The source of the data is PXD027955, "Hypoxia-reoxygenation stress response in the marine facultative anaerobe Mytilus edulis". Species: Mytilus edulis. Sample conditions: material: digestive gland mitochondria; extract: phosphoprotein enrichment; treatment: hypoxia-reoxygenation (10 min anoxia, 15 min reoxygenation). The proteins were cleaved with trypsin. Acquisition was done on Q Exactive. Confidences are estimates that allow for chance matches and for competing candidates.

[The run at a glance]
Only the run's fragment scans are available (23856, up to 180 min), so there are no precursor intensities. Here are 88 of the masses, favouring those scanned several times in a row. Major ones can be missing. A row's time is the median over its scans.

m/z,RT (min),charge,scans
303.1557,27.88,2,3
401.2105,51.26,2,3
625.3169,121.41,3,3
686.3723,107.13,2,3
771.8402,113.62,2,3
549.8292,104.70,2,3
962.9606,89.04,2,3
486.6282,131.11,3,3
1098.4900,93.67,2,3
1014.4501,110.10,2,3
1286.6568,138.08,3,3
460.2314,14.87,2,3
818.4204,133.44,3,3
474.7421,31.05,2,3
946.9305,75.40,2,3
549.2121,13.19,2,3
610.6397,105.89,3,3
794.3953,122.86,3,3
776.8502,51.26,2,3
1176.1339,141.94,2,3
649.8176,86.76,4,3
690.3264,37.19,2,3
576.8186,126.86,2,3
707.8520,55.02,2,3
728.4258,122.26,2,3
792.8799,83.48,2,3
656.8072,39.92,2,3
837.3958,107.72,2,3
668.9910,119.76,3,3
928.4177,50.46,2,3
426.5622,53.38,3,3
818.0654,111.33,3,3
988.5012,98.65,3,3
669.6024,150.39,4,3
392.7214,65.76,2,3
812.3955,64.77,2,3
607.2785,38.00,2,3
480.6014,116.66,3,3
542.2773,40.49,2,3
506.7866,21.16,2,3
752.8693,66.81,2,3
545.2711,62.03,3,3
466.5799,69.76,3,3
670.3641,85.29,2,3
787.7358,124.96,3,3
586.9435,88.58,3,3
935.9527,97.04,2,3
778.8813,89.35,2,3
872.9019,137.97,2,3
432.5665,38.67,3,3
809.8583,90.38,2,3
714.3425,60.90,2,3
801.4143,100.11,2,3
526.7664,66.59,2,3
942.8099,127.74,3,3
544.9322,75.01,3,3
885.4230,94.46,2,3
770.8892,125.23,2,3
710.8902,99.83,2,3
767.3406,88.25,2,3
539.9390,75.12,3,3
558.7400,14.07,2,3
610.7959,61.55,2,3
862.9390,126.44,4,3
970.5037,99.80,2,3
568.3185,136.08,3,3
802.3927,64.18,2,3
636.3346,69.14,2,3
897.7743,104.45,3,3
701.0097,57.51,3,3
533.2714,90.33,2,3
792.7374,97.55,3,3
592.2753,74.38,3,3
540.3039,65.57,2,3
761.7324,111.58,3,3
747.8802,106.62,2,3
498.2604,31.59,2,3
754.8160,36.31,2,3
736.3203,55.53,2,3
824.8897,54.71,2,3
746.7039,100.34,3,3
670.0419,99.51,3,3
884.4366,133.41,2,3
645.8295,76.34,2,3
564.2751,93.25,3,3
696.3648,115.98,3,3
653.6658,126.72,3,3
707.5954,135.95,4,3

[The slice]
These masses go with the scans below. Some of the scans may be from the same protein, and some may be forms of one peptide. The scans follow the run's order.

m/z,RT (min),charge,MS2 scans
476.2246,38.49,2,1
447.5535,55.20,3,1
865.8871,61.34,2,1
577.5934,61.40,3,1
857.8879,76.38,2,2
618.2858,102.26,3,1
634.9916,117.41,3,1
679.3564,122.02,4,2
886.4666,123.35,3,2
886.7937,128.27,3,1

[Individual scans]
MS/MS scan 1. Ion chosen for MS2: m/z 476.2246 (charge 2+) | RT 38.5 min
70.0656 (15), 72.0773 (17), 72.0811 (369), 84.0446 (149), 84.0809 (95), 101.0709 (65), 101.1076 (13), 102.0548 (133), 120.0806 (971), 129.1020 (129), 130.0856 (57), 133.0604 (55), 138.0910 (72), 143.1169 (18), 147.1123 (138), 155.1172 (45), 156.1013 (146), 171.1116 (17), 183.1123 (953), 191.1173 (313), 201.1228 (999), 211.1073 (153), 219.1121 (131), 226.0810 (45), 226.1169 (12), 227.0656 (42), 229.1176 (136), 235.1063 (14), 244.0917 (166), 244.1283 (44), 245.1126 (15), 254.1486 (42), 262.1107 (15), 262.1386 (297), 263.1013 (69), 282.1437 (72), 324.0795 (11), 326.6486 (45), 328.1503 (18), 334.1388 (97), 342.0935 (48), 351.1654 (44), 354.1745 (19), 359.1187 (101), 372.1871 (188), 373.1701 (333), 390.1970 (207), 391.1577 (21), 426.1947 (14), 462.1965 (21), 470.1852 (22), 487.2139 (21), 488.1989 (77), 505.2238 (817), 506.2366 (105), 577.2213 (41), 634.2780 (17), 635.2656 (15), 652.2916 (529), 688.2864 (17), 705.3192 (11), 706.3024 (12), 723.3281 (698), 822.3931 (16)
Rank 1: EVAFDQDK - confident
Source protein: Protein disulfide-isomerase (MEDL_49254, A0A8S3TYR7)
Peak identities:
imm. V 72.0811
imm. E-H2O 84.0446
imm. K-NH3 84.0809
imm. Q 101.0709
imm. K 101.1076
a1 102.0548
imm. F 120.0806
y1-H2O 129.1020
y1-NH3 130.0856
internal-VA-CO 143.1169
y1 147.1123
internal-VA 171.1116
internal-AF-CO 191.1173
a2 201.1228
b2-H2O 211.1073
internal-AF 219.1121
b2 229.1176
internal-FD-CO 235.1063
internal-DQ 244.0917
y2-H2O 244.1283
y2-NH3 245.1126
y2 262.1386
internal-FD 263.1013
b3-H2O 282.1437
y5 2+ 326.6486
internal-AFD 334.1388
internal-DQD 359.1187
y3-H2O 372.1871
y3-NH3 373.1701
y3 390.1970
internal-FDQ 391.1577
internal-AFDQ 462.1965
y4-H2O 487.2139
y4-NH3 488.1989
y4 505.2238
y5-H2O 634.2780
y5-NH3 635.2656
y5 652.2916
y6-H2O 705.3192
y6-NH3 706.3024
y6 723.3281
y7 822.3931

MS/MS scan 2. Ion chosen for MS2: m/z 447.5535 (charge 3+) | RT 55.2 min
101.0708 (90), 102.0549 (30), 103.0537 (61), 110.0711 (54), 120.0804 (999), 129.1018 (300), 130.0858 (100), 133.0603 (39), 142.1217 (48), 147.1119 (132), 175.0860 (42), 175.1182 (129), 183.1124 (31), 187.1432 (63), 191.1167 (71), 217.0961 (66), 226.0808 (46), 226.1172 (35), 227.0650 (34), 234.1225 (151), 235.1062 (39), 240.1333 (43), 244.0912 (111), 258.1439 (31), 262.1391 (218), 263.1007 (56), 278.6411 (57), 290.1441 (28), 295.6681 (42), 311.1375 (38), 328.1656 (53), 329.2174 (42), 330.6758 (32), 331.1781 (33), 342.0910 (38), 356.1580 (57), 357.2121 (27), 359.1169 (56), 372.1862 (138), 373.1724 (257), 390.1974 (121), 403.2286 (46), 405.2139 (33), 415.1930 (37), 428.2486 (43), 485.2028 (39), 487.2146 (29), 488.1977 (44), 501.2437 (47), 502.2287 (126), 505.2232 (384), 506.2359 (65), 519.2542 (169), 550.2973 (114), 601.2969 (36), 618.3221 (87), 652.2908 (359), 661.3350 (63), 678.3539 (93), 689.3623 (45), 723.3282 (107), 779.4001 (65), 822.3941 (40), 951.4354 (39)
Against scan 1, the neutral mass is about 389.20 Da heavier. The peaks in common include that scan's y1, y2, y3, y4, y5, y6 and y7. Shifted by that mass: scan 1's b2 to 618.3221 (b5 here).
Rank 1: NFKEVAFDQDK - confident
Source protein: Protein disulfide-isomerase (MEDL_49254, A0A8S3TYR7)
Peak identities:
imm. Q 101.0708
imm. E 102.0549
imm. F 120.0804
y1-H2O 129.1018
y1-NH3 130.0858
y1 147.1119
a2 234.1225
internal-FD-CO 235.1062
internal-KE-H2O 240.1333
internal-DQ 244.0912
internal-KE 258.1439
y2 262.1391
internal-FD 263.1007
internal-KEV 357.2121
internal-DQD 359.1169
y3-H2O 372.1862
y3-NH3 373.1724
y3 390.1974
internal-FKE 405.2139
internal-KEVA 428.2486
y4-H2O 487.2146
y4-NH3 488.1977
b4-H2O 501.2437
b4-NH3 502.2287
y4 505.2232
b4 519.2542
b5-NH3 601.2969
b5 618.3221
y5 652.2908
b6 689.3623
y6 723.3282
y7 822.3941
y8 951.4354

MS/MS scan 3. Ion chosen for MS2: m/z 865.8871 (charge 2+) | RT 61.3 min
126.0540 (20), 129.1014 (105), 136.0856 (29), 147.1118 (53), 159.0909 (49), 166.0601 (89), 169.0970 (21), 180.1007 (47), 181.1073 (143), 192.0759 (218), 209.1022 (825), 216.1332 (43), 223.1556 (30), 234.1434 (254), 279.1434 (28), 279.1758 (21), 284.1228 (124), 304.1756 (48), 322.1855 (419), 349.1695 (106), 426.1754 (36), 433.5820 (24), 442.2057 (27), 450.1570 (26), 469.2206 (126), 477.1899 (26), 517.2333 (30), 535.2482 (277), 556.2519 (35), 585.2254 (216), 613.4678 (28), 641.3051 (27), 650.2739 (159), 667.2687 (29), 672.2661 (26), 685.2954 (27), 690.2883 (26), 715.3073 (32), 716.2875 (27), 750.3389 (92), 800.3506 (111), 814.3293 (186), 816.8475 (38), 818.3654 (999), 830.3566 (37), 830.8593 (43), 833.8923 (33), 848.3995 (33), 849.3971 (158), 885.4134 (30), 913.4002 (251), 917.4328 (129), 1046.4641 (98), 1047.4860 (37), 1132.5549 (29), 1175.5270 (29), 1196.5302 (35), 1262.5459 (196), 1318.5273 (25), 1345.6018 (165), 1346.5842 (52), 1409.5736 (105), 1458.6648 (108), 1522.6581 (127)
Rank 1: AHLM[+15.9949]SEEVPADWDSK - confident
Source protein: Protein disulfide-isomerase (MEDL_49254, A0A8S3TYR7)
Peak identities:
y1-H2O 129.1014
y1 147.1118
imm. W 159.0909
internal-PA 169.0970
a2 181.1073
b2 209.1022
y2-H2O 216.1332
y2 234.1434
internal-PAD 284.1228
b3-H2O 304.1756
b3 322.1855
y3 349.1695
b4 469.2206
y4-H2O 517.2333
y4 535.2482
b5 556.2519
internal-PADWD 585.2254
y5 650.2739
b6 685.2954
b7-CH4SO 750.3389
y7-H2O 800.3506
b7 814.3293
y7 818.3654
y14 2+ 830.3566
y14 2+ isotope 830.8593
a8 885.4134
b8 913.4002
y8 917.4328
y9 1046.4641
y10 1175.5270
b11 1196.5302
y11 1262.5459
y12 1409.5736
y13-CH4SO 1458.6648
y13 1522.6581

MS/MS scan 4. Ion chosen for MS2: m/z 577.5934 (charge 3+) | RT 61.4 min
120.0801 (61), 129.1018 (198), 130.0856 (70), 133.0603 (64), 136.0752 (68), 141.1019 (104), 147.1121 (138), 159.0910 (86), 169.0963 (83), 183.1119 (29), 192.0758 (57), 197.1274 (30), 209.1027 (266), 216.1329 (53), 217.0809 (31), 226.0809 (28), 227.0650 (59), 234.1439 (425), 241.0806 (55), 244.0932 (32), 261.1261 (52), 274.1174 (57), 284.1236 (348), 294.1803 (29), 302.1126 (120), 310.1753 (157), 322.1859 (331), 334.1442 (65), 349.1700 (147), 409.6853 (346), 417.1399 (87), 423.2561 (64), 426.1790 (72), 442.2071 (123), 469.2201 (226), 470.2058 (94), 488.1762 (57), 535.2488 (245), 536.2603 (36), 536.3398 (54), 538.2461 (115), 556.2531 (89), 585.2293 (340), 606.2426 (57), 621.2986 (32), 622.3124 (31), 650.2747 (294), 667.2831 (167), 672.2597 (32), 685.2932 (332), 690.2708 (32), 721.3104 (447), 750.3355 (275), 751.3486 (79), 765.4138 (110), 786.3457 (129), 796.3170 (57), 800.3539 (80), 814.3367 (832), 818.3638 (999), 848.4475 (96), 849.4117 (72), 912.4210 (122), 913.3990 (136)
Same neutral mass as scan 3, in a different charge state and at about the same time. The peaks in common include scan 3's b7, b8, y1, y2, y3, y4, y5 and y7.
Rank 1: AHLM[+15.9949]SEEVPADWDSK - confident
Source protein: Protein disulfide-isomerase (MEDL_49254, A0A8S3TYR7)
Peak identities:
y1-H2O 129.1018
y1-NH3 130.0856
internal-PA-CO 141.1019
y1 147.1121
imm. W 159.0910
internal-PA 169.0963
internal-VP 197.1274
b2 209.1027
y2-H2O 216.1329
internal-SE 217.0809
y2 234.1439
internal-LM[+15.9949] 261.1261
internal-DW-CO 274.1174
internal-PAD 284.1236
internal-DW 302.1126
b3 322.1859
b6-H2O 2+ 334.1442
y3 349.1700
y7 2+ 409.6853
internal-DWD 417.1399
b4 469.2201
internal-ADWD 488.1762
y4 535.2488
b5-H2O 538.2461
b5 556.2531
internal-PADWD 585.2293
b6-CH4SO 621.2986
y5 650.2747
b6-H2O 667.2831
internal-PADWDS 672.2597
b6 685.2932
y6 721.3104
b7-CH4SO 750.3355
a7 786.3457
y7-H2O 800.3539
b7 814.3367
y7 818.3638
b8-CH4SO 849.4117
b8 913.3990

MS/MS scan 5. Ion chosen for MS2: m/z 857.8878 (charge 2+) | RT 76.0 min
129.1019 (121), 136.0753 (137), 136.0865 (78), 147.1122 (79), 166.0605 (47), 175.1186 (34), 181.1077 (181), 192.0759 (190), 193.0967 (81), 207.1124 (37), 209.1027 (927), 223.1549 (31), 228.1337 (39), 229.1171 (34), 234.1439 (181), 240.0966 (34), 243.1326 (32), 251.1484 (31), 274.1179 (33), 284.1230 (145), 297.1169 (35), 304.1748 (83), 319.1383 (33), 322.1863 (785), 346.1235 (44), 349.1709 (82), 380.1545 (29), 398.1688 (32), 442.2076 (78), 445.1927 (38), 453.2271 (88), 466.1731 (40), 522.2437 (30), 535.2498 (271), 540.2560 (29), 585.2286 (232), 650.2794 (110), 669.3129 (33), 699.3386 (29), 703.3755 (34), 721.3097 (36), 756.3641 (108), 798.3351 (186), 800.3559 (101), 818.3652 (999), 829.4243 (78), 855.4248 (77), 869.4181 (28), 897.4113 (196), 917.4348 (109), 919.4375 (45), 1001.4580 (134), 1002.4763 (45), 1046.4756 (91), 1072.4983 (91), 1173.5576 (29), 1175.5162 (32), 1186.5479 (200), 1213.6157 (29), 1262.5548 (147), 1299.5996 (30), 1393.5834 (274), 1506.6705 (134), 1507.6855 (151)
Relative to scan 4, this peptide measures about 16.00 Da lighter. The peaks in common include scan 4's b3, y1, y2, y3, y4, y5, y6 and y7. Shifted by that mass: scan 4's b4 to 453.2271, b5 to 540.2560, b7 to 798.3351, b8 to 897.4113.
Rank 1: AHLMSEEVPADWDSK - confident
Source protein: Protein disulfide-isomerase (MEDL_49254, A0A8S3TYR7)
Peak identities:
y1-H2O 129.1019
y1 147.1122
a2 181.1077
b2 209.1027
internal-HL-CO 223.1549
internal-EV 229.1171
y2 234.1439
internal-HL 251.1484
internal-PAD 284.1230
b3-H2O 304.1748
b3 322.1863
internal-SEE 346.1235
y3 349.1709
internal-SEEV 445.1927
b4 453.2271
b5-H2O 522.2437
y4 535.2498
b5 540.2560
internal-PADWD 585.2286
y5 650.2794
y6 721.3097
b7 798.3351
y7-H2O 800.3559
y7 818.3652
a8 869.4181
b8 897.4113
y8 917.4348
y9 1046.4756
y10 1175.5162
y11 1262.5548
y12 1393.5834
y13 1506.6705
y13 isotope 1507.6855

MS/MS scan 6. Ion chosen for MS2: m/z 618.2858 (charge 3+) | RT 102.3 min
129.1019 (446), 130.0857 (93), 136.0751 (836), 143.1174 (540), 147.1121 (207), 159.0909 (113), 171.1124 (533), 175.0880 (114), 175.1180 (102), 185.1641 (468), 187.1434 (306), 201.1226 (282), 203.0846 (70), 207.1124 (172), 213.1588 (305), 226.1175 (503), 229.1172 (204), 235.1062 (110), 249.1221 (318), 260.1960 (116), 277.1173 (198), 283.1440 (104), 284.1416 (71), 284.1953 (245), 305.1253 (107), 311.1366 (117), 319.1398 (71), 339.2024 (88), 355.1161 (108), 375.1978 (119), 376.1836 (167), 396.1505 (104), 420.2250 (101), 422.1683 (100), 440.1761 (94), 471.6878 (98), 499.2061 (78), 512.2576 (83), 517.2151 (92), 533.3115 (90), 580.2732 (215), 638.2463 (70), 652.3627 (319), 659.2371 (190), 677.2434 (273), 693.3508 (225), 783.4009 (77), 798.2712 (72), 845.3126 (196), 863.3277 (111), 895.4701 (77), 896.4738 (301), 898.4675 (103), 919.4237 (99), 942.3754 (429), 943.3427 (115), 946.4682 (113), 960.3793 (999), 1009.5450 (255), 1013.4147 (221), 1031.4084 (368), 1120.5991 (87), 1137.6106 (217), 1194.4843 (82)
Rank 1: AVLVEFYAPWC[+57.0215]GH[+15.9949]C[+57.0215]K - likely
Source protein: Protein disulfide-isomerase (MEDL_49254, A0A8S3TYR7), if the peptide is right
Peak identities:
y1-H2O 129.1019
y1-NH3 130.0857
imm. Y 136.0751
a2 143.1174
y1 147.1121
imm. W 159.0909
b2 171.1124
b3 284.1953
internal-VEF 376.1836
internal-EFY-H2O 422.1683
internal-EFY 440.1761
y4-H2O 499.2061
y4 517.2151
y5 677.2434
y6 863.3277
y7-NH3 943.3427
y7 960.3793
y8 1031.4084
y9 1194.4843

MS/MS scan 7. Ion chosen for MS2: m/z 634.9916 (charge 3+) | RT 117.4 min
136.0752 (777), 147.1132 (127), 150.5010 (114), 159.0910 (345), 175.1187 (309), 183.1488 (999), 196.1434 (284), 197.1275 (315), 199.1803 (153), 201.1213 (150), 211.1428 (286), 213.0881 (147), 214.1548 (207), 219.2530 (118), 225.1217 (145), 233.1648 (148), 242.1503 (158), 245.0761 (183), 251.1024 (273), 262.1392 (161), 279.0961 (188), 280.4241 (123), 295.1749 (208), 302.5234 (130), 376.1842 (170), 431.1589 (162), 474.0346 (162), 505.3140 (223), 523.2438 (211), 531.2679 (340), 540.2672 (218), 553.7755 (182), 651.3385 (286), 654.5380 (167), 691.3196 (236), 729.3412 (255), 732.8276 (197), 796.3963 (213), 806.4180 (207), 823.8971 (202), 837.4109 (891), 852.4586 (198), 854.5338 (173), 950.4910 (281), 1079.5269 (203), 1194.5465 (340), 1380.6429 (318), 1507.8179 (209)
Rank 1: QLAPIWDELGEKFNDK - confident
Source protein: Protein disulfide-isomerase (MEDL_49254, A0A8S3TYR7)
Peak identities:
y1 147.1132
imm. W 159.0910
internal-PI-CO 183.1488
internal-PI 211.1428
a2 214.1548
b2-NH3 225.1217
b2 242.1503
internal-DE 245.0761
y2 262.1392
b3-H2O 295.1749
y3 376.1842
b5-H2O 505.3140
y4 523.2438
y9-H2O 2+ 531.2679
y9 2+ 540.2672
y5 651.3385
b7-H2O 806.4180
y7 837.4109
y8 950.4910
y9 1079.5269
y10 1194.5465
y11 1380.6429

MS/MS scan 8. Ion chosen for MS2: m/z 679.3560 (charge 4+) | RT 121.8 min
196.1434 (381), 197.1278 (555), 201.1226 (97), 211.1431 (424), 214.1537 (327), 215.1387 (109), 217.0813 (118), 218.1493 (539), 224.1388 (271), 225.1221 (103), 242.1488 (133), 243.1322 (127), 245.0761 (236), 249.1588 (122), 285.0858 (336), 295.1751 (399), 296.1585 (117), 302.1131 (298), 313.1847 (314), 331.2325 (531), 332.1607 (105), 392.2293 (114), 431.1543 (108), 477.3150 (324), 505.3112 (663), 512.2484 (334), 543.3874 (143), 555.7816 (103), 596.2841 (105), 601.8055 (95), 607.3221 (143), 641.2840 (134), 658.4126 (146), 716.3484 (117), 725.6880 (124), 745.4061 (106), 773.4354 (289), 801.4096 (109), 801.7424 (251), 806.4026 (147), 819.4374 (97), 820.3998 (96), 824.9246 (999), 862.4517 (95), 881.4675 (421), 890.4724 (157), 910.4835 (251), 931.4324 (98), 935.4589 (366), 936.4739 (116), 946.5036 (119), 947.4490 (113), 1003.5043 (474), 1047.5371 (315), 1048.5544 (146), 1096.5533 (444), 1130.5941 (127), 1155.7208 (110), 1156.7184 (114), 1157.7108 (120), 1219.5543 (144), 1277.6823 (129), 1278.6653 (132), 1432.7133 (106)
Rank 1: QLAPIWDELGEK[+57.0215]FNDKDDIVIAK - likely
Source protein: Protein disulfide-isomerase (MEDL_49254, A0A8S3TYR7), if the peptide is right
Peak identities:
y2-NH3 201.1226
internal-PI 211.1431
a2 214.1537
internal-EL-CO 215.1387
internal-DE-CO 217.0813
y2 218.1493
b2-H2O 224.1388
b2-NH3 225.1221
b2 242.1488
internal-EL 243.1322
internal-DE 245.0761
b3-H2O 295.1751
b3-NH3 296.1585
internal-WD 302.1131
b3 313.1847
y3 331.2325
b4-H2O 392.2293
internal-WDE 431.1543
b5-H2O 505.3112
internal-PIWD 512.2484
y5 543.3874
y6 658.4126
y7 773.4354
y20 3+ 801.4096
y20 3+ isotope 801.7424
y14 2+ 824.9246
y15 2+ 881.4675
b8-H2O 935.4589
y17 2+ 1003.5043
b9-H2O 1048.5544
y18 2+ 1096.5533
y10 1130.5941
y11 1277.6823

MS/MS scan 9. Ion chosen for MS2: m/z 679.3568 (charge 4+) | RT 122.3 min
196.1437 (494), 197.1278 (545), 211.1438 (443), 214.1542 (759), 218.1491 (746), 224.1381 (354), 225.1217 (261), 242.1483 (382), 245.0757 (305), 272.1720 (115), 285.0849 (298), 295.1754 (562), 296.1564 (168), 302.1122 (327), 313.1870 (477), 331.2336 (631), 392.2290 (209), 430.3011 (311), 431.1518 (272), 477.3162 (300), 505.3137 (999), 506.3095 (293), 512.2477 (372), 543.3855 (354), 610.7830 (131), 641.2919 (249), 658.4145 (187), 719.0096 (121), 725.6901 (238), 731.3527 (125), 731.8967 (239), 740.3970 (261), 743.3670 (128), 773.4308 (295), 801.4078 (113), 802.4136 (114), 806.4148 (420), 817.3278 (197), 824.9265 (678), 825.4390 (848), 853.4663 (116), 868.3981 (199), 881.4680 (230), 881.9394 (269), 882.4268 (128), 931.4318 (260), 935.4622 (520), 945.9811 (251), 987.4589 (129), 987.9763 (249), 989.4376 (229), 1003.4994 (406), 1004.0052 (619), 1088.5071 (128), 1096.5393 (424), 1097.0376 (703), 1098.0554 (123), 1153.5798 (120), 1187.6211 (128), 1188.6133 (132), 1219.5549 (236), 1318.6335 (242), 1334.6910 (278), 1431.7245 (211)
Relative to scan 7, the neutral mass is about 811.45 Da heavier. Shared peaks include that scan's b2. Moved by the same mass, divided by the ion's charge: that scan's y3 to 1187.6211 (y10 here), y4 to 1334.6910 (y11 here), y9 2+ to 945.9811 (y16 2+ here).
Rank 1: QLAPIWDELGEKFNDK[+57.0215]DDIVIAK - likely
Source protein: Protein disulfide-isomerase (MEDL_49254, A0A8S3TYR7), if the peptide is right
Peak identities:
internal-PI 211.1438
a2 214.1542
y2 218.1491
b2-H2O 224.1381
b2-NH3 225.1217
b2 242.1483
internal-DE 245.0757
b3-H2O 295.1754
b3-NH3 296.1564
internal-WD 302.1122
b3 313.1870
y3 331.2336
b4-H2O 392.2290
y4 430.3011
internal-WDE 431.1518
b5-H2O 505.3137
internal-PIWD 512.2477
y5 543.3855
internal-PIWDE 641.2919
y6 658.4145
y18 3+ 731.3527
y12 2+ 731.8967
y7 773.4308
y20 3+ 801.4078
b7-H2O 806.4148
y14 2+ 824.9265
y15 2+ 881.4680
b8-H2O 935.4622
y16 2+ 945.9811
y17 2+ 1003.4994
y17 2+ isotope 1004.0052
y18 2+ 1096.5393
y18 2+ isotope 1097.0376
y10 1187.6211
y11 1334.6910

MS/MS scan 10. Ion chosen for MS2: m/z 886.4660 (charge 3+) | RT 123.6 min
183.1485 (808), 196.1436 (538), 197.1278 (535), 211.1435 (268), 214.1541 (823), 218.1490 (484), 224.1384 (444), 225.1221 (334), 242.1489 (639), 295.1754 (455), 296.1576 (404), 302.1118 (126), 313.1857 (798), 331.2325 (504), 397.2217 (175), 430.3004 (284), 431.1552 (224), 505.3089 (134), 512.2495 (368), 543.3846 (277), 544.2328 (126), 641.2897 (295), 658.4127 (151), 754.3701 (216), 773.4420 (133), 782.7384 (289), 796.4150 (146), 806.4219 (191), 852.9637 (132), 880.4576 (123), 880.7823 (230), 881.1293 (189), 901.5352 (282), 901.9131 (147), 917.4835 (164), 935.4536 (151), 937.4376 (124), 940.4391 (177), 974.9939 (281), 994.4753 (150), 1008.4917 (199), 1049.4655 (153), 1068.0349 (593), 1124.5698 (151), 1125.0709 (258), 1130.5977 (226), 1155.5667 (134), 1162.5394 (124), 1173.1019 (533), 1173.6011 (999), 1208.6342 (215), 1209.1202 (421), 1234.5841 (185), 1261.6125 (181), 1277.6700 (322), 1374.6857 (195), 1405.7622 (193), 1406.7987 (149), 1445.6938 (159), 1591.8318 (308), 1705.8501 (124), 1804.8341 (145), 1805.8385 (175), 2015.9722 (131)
Compared with scan 7, the neutral mass is about 754.42 Da heavier. Recurring here: scan 7's b2. Shifted by that mass: scan 7's y1 to 901.5352 (y8 here), y3 to 1130.5977 (y10 here), y4 to 1277.6700 (y11 here), y5 to 1405.7622 (y12 here), y7 to 1591.8318 (y14 here).
Rank 1: QLAPIWDELGEKFNDKDDIVIAK - confident
Source protein: Protein disulfide-isomerase (MEDL_49254, A0A8S3TYR7)
Peak identities:
internal-PI-CO 183.1485
internal-PI 211.1435
a2 214.1541
y2 218.1490
b2-H2O 224.1384
b2-NH3 225.1221
b2 242.1489
b3-H2O 295.1754
b3-NH3 296.1576
internal-WD 302.1118
b3 313.1857
y3 331.2325
internal-PIW 397.2217
y4 430.3004
internal-WDE 431.1552
b5-H2O 505.3089
internal-PIWD 512.2495
y5 543.3846
internal-PIWDE 641.2897
y6 658.4127
internal-PIWDEL 754.3701
y7 773.4420
y14 2+ 796.4150
b7-H2O 806.4219
y15 2+ 852.9637
p-H2O 3+ 880.4576
p-NH3 3+ 880.7823
y8 901.5352
y16 2+ 917.4835
b8-H2O 935.4536
y17 2+ 974.9939
y18 2+ 1068.0349
y19 2+ 1124.5698
y19 2+ isotope 1125.0709
y10 1130.5977
b20-NH3 2+ 1155.5667
y20 2+ 1173.1019
y20 2+ isotope 1173.6011
y11 1277.6700
y12 1405.7622
y14 1591.8318

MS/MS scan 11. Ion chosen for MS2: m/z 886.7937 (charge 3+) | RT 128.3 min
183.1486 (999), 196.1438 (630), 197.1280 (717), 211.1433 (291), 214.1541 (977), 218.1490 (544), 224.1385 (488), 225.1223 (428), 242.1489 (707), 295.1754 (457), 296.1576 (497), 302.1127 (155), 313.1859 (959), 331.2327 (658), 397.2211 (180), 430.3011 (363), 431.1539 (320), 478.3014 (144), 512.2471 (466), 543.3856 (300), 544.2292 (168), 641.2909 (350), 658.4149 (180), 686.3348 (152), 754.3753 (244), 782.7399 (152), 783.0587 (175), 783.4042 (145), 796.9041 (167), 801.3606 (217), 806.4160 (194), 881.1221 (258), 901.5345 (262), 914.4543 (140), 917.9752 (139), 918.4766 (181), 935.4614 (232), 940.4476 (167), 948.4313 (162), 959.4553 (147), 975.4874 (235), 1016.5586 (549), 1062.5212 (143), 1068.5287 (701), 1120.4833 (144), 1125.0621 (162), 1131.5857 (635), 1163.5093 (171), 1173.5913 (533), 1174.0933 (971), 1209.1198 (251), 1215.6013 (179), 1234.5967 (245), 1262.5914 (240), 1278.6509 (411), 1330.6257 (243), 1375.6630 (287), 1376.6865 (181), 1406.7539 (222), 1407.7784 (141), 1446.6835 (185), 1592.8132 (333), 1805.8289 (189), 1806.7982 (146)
Against scan 10, the neutral mass is about 0.98 Da heavier. Recurring here: that scan's b2, b3, y2, y3, y4, y5, y6 and y8. Moved by the same mass, divided by the ion's charge: scan 10's y10 to 1131.5857, y11 to 1278.6509, y12 to 1406.7539, y14 to 1592.8132, y14 2+ to 796.9041.
Rank 1: QLAPIWDELGEKFN[+0.9840]DKDDIVIAK - confident
Source protein: Protein disulfide-isomerase (MEDL_49254, A0A8S3TYR7)
Peak identities:
internal-PI-CO 183.1486
internal-PI 211.1433
a2 214.1541
y2 218.1490
b2-H2O 224.1385
b2-NH3 225.1223
b2 242.1489
b3-H2O 295.1754
b3-NH3 296.1576
internal-WD 302.1127
b3 313.1859
y3 331.2327
internal-PIW 397.2211
y4 430.3011
internal-WDE 431.1539
internal-PIWD 512.2471
y5 543.3856
internal-PIWDE 641.2909
y6 658.4149
internal-PIWDEL 754.3753
y14 2+ 796.9041
b7-H2O 806.4160
p-NH3 3+ 881.1221
y8 901.5345
y16 2+ 917.9752
y16 2+ isotope 918.4766
b8-H2O 935.4614
y17 2+ 975.4874
y9 1016.5586
y18 2+ 1068.5287
y19 2+ 1125.0621
y10 1131.5857
y20 2+ 1173.5913
y20 2+ isotope 1174.0933
y21 2+ 1209.1198
b11-H2O 1234.5967
y11 1278.6509
y12 1406.7539
y14 1592.8132

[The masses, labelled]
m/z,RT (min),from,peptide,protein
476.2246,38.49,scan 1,EVAFDQDK,Protein disulfide-isomerase (A0A8S3TYR7)
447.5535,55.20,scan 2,NFKEVAFDQDK,Protein disulfide-isomerase (A0A8S3TYR7)
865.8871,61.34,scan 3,AHLM[+15.9949]SEEVPADWDSK,Protein disulfide-isomerase (A0A8S3TYR7)
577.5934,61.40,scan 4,AHLM[+15.9949]SEEVPADWDSK,Protein disulfide-isomerase (A0A8S3TYR7)
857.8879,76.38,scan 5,AHLMSEEVPADWDSK,Protein disulfide-isomerase (A0A8S3TYR7)
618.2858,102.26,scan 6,AVLVEFYAPWC[+57.0215]GH[+15.9949]C[+57.0215]K (uncertain),"Protein disulfide-isomerase (A0A8S3TYR7), if the peptide is right"
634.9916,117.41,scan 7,QLAPIWDELGEKFNDK,Protein disulfide-isomerase (A0A8S3TYR7)
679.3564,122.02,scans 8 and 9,QLAPIWDELGEKFNDK[+57.0215]DDIVIAK (uncertain),"Protein disulfide-isomerase (A0A8S3TYR7), if the peptide is right"
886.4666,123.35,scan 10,QLAPIWDELGEKFNDKDDIVIAK,Protein disulfide-isomerase (A0A8S3TYR7)
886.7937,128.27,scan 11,QLAPIWDELGEKFN[+0.9840]DKDDIVIAK,Protein disulfide-isomerase (A0A8S3TYR7)

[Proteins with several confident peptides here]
- Scans 1, 2, 3, 4, 5, 7, 10 and 11: 5 peptides of Protein disulfide-isomerase (MEDL_49254, A0A8S3TYR7). These scans cover residues 349-363, 372-382 and 398-420 of its 497 residues. Scans 6, 8 and 9 may belong here too.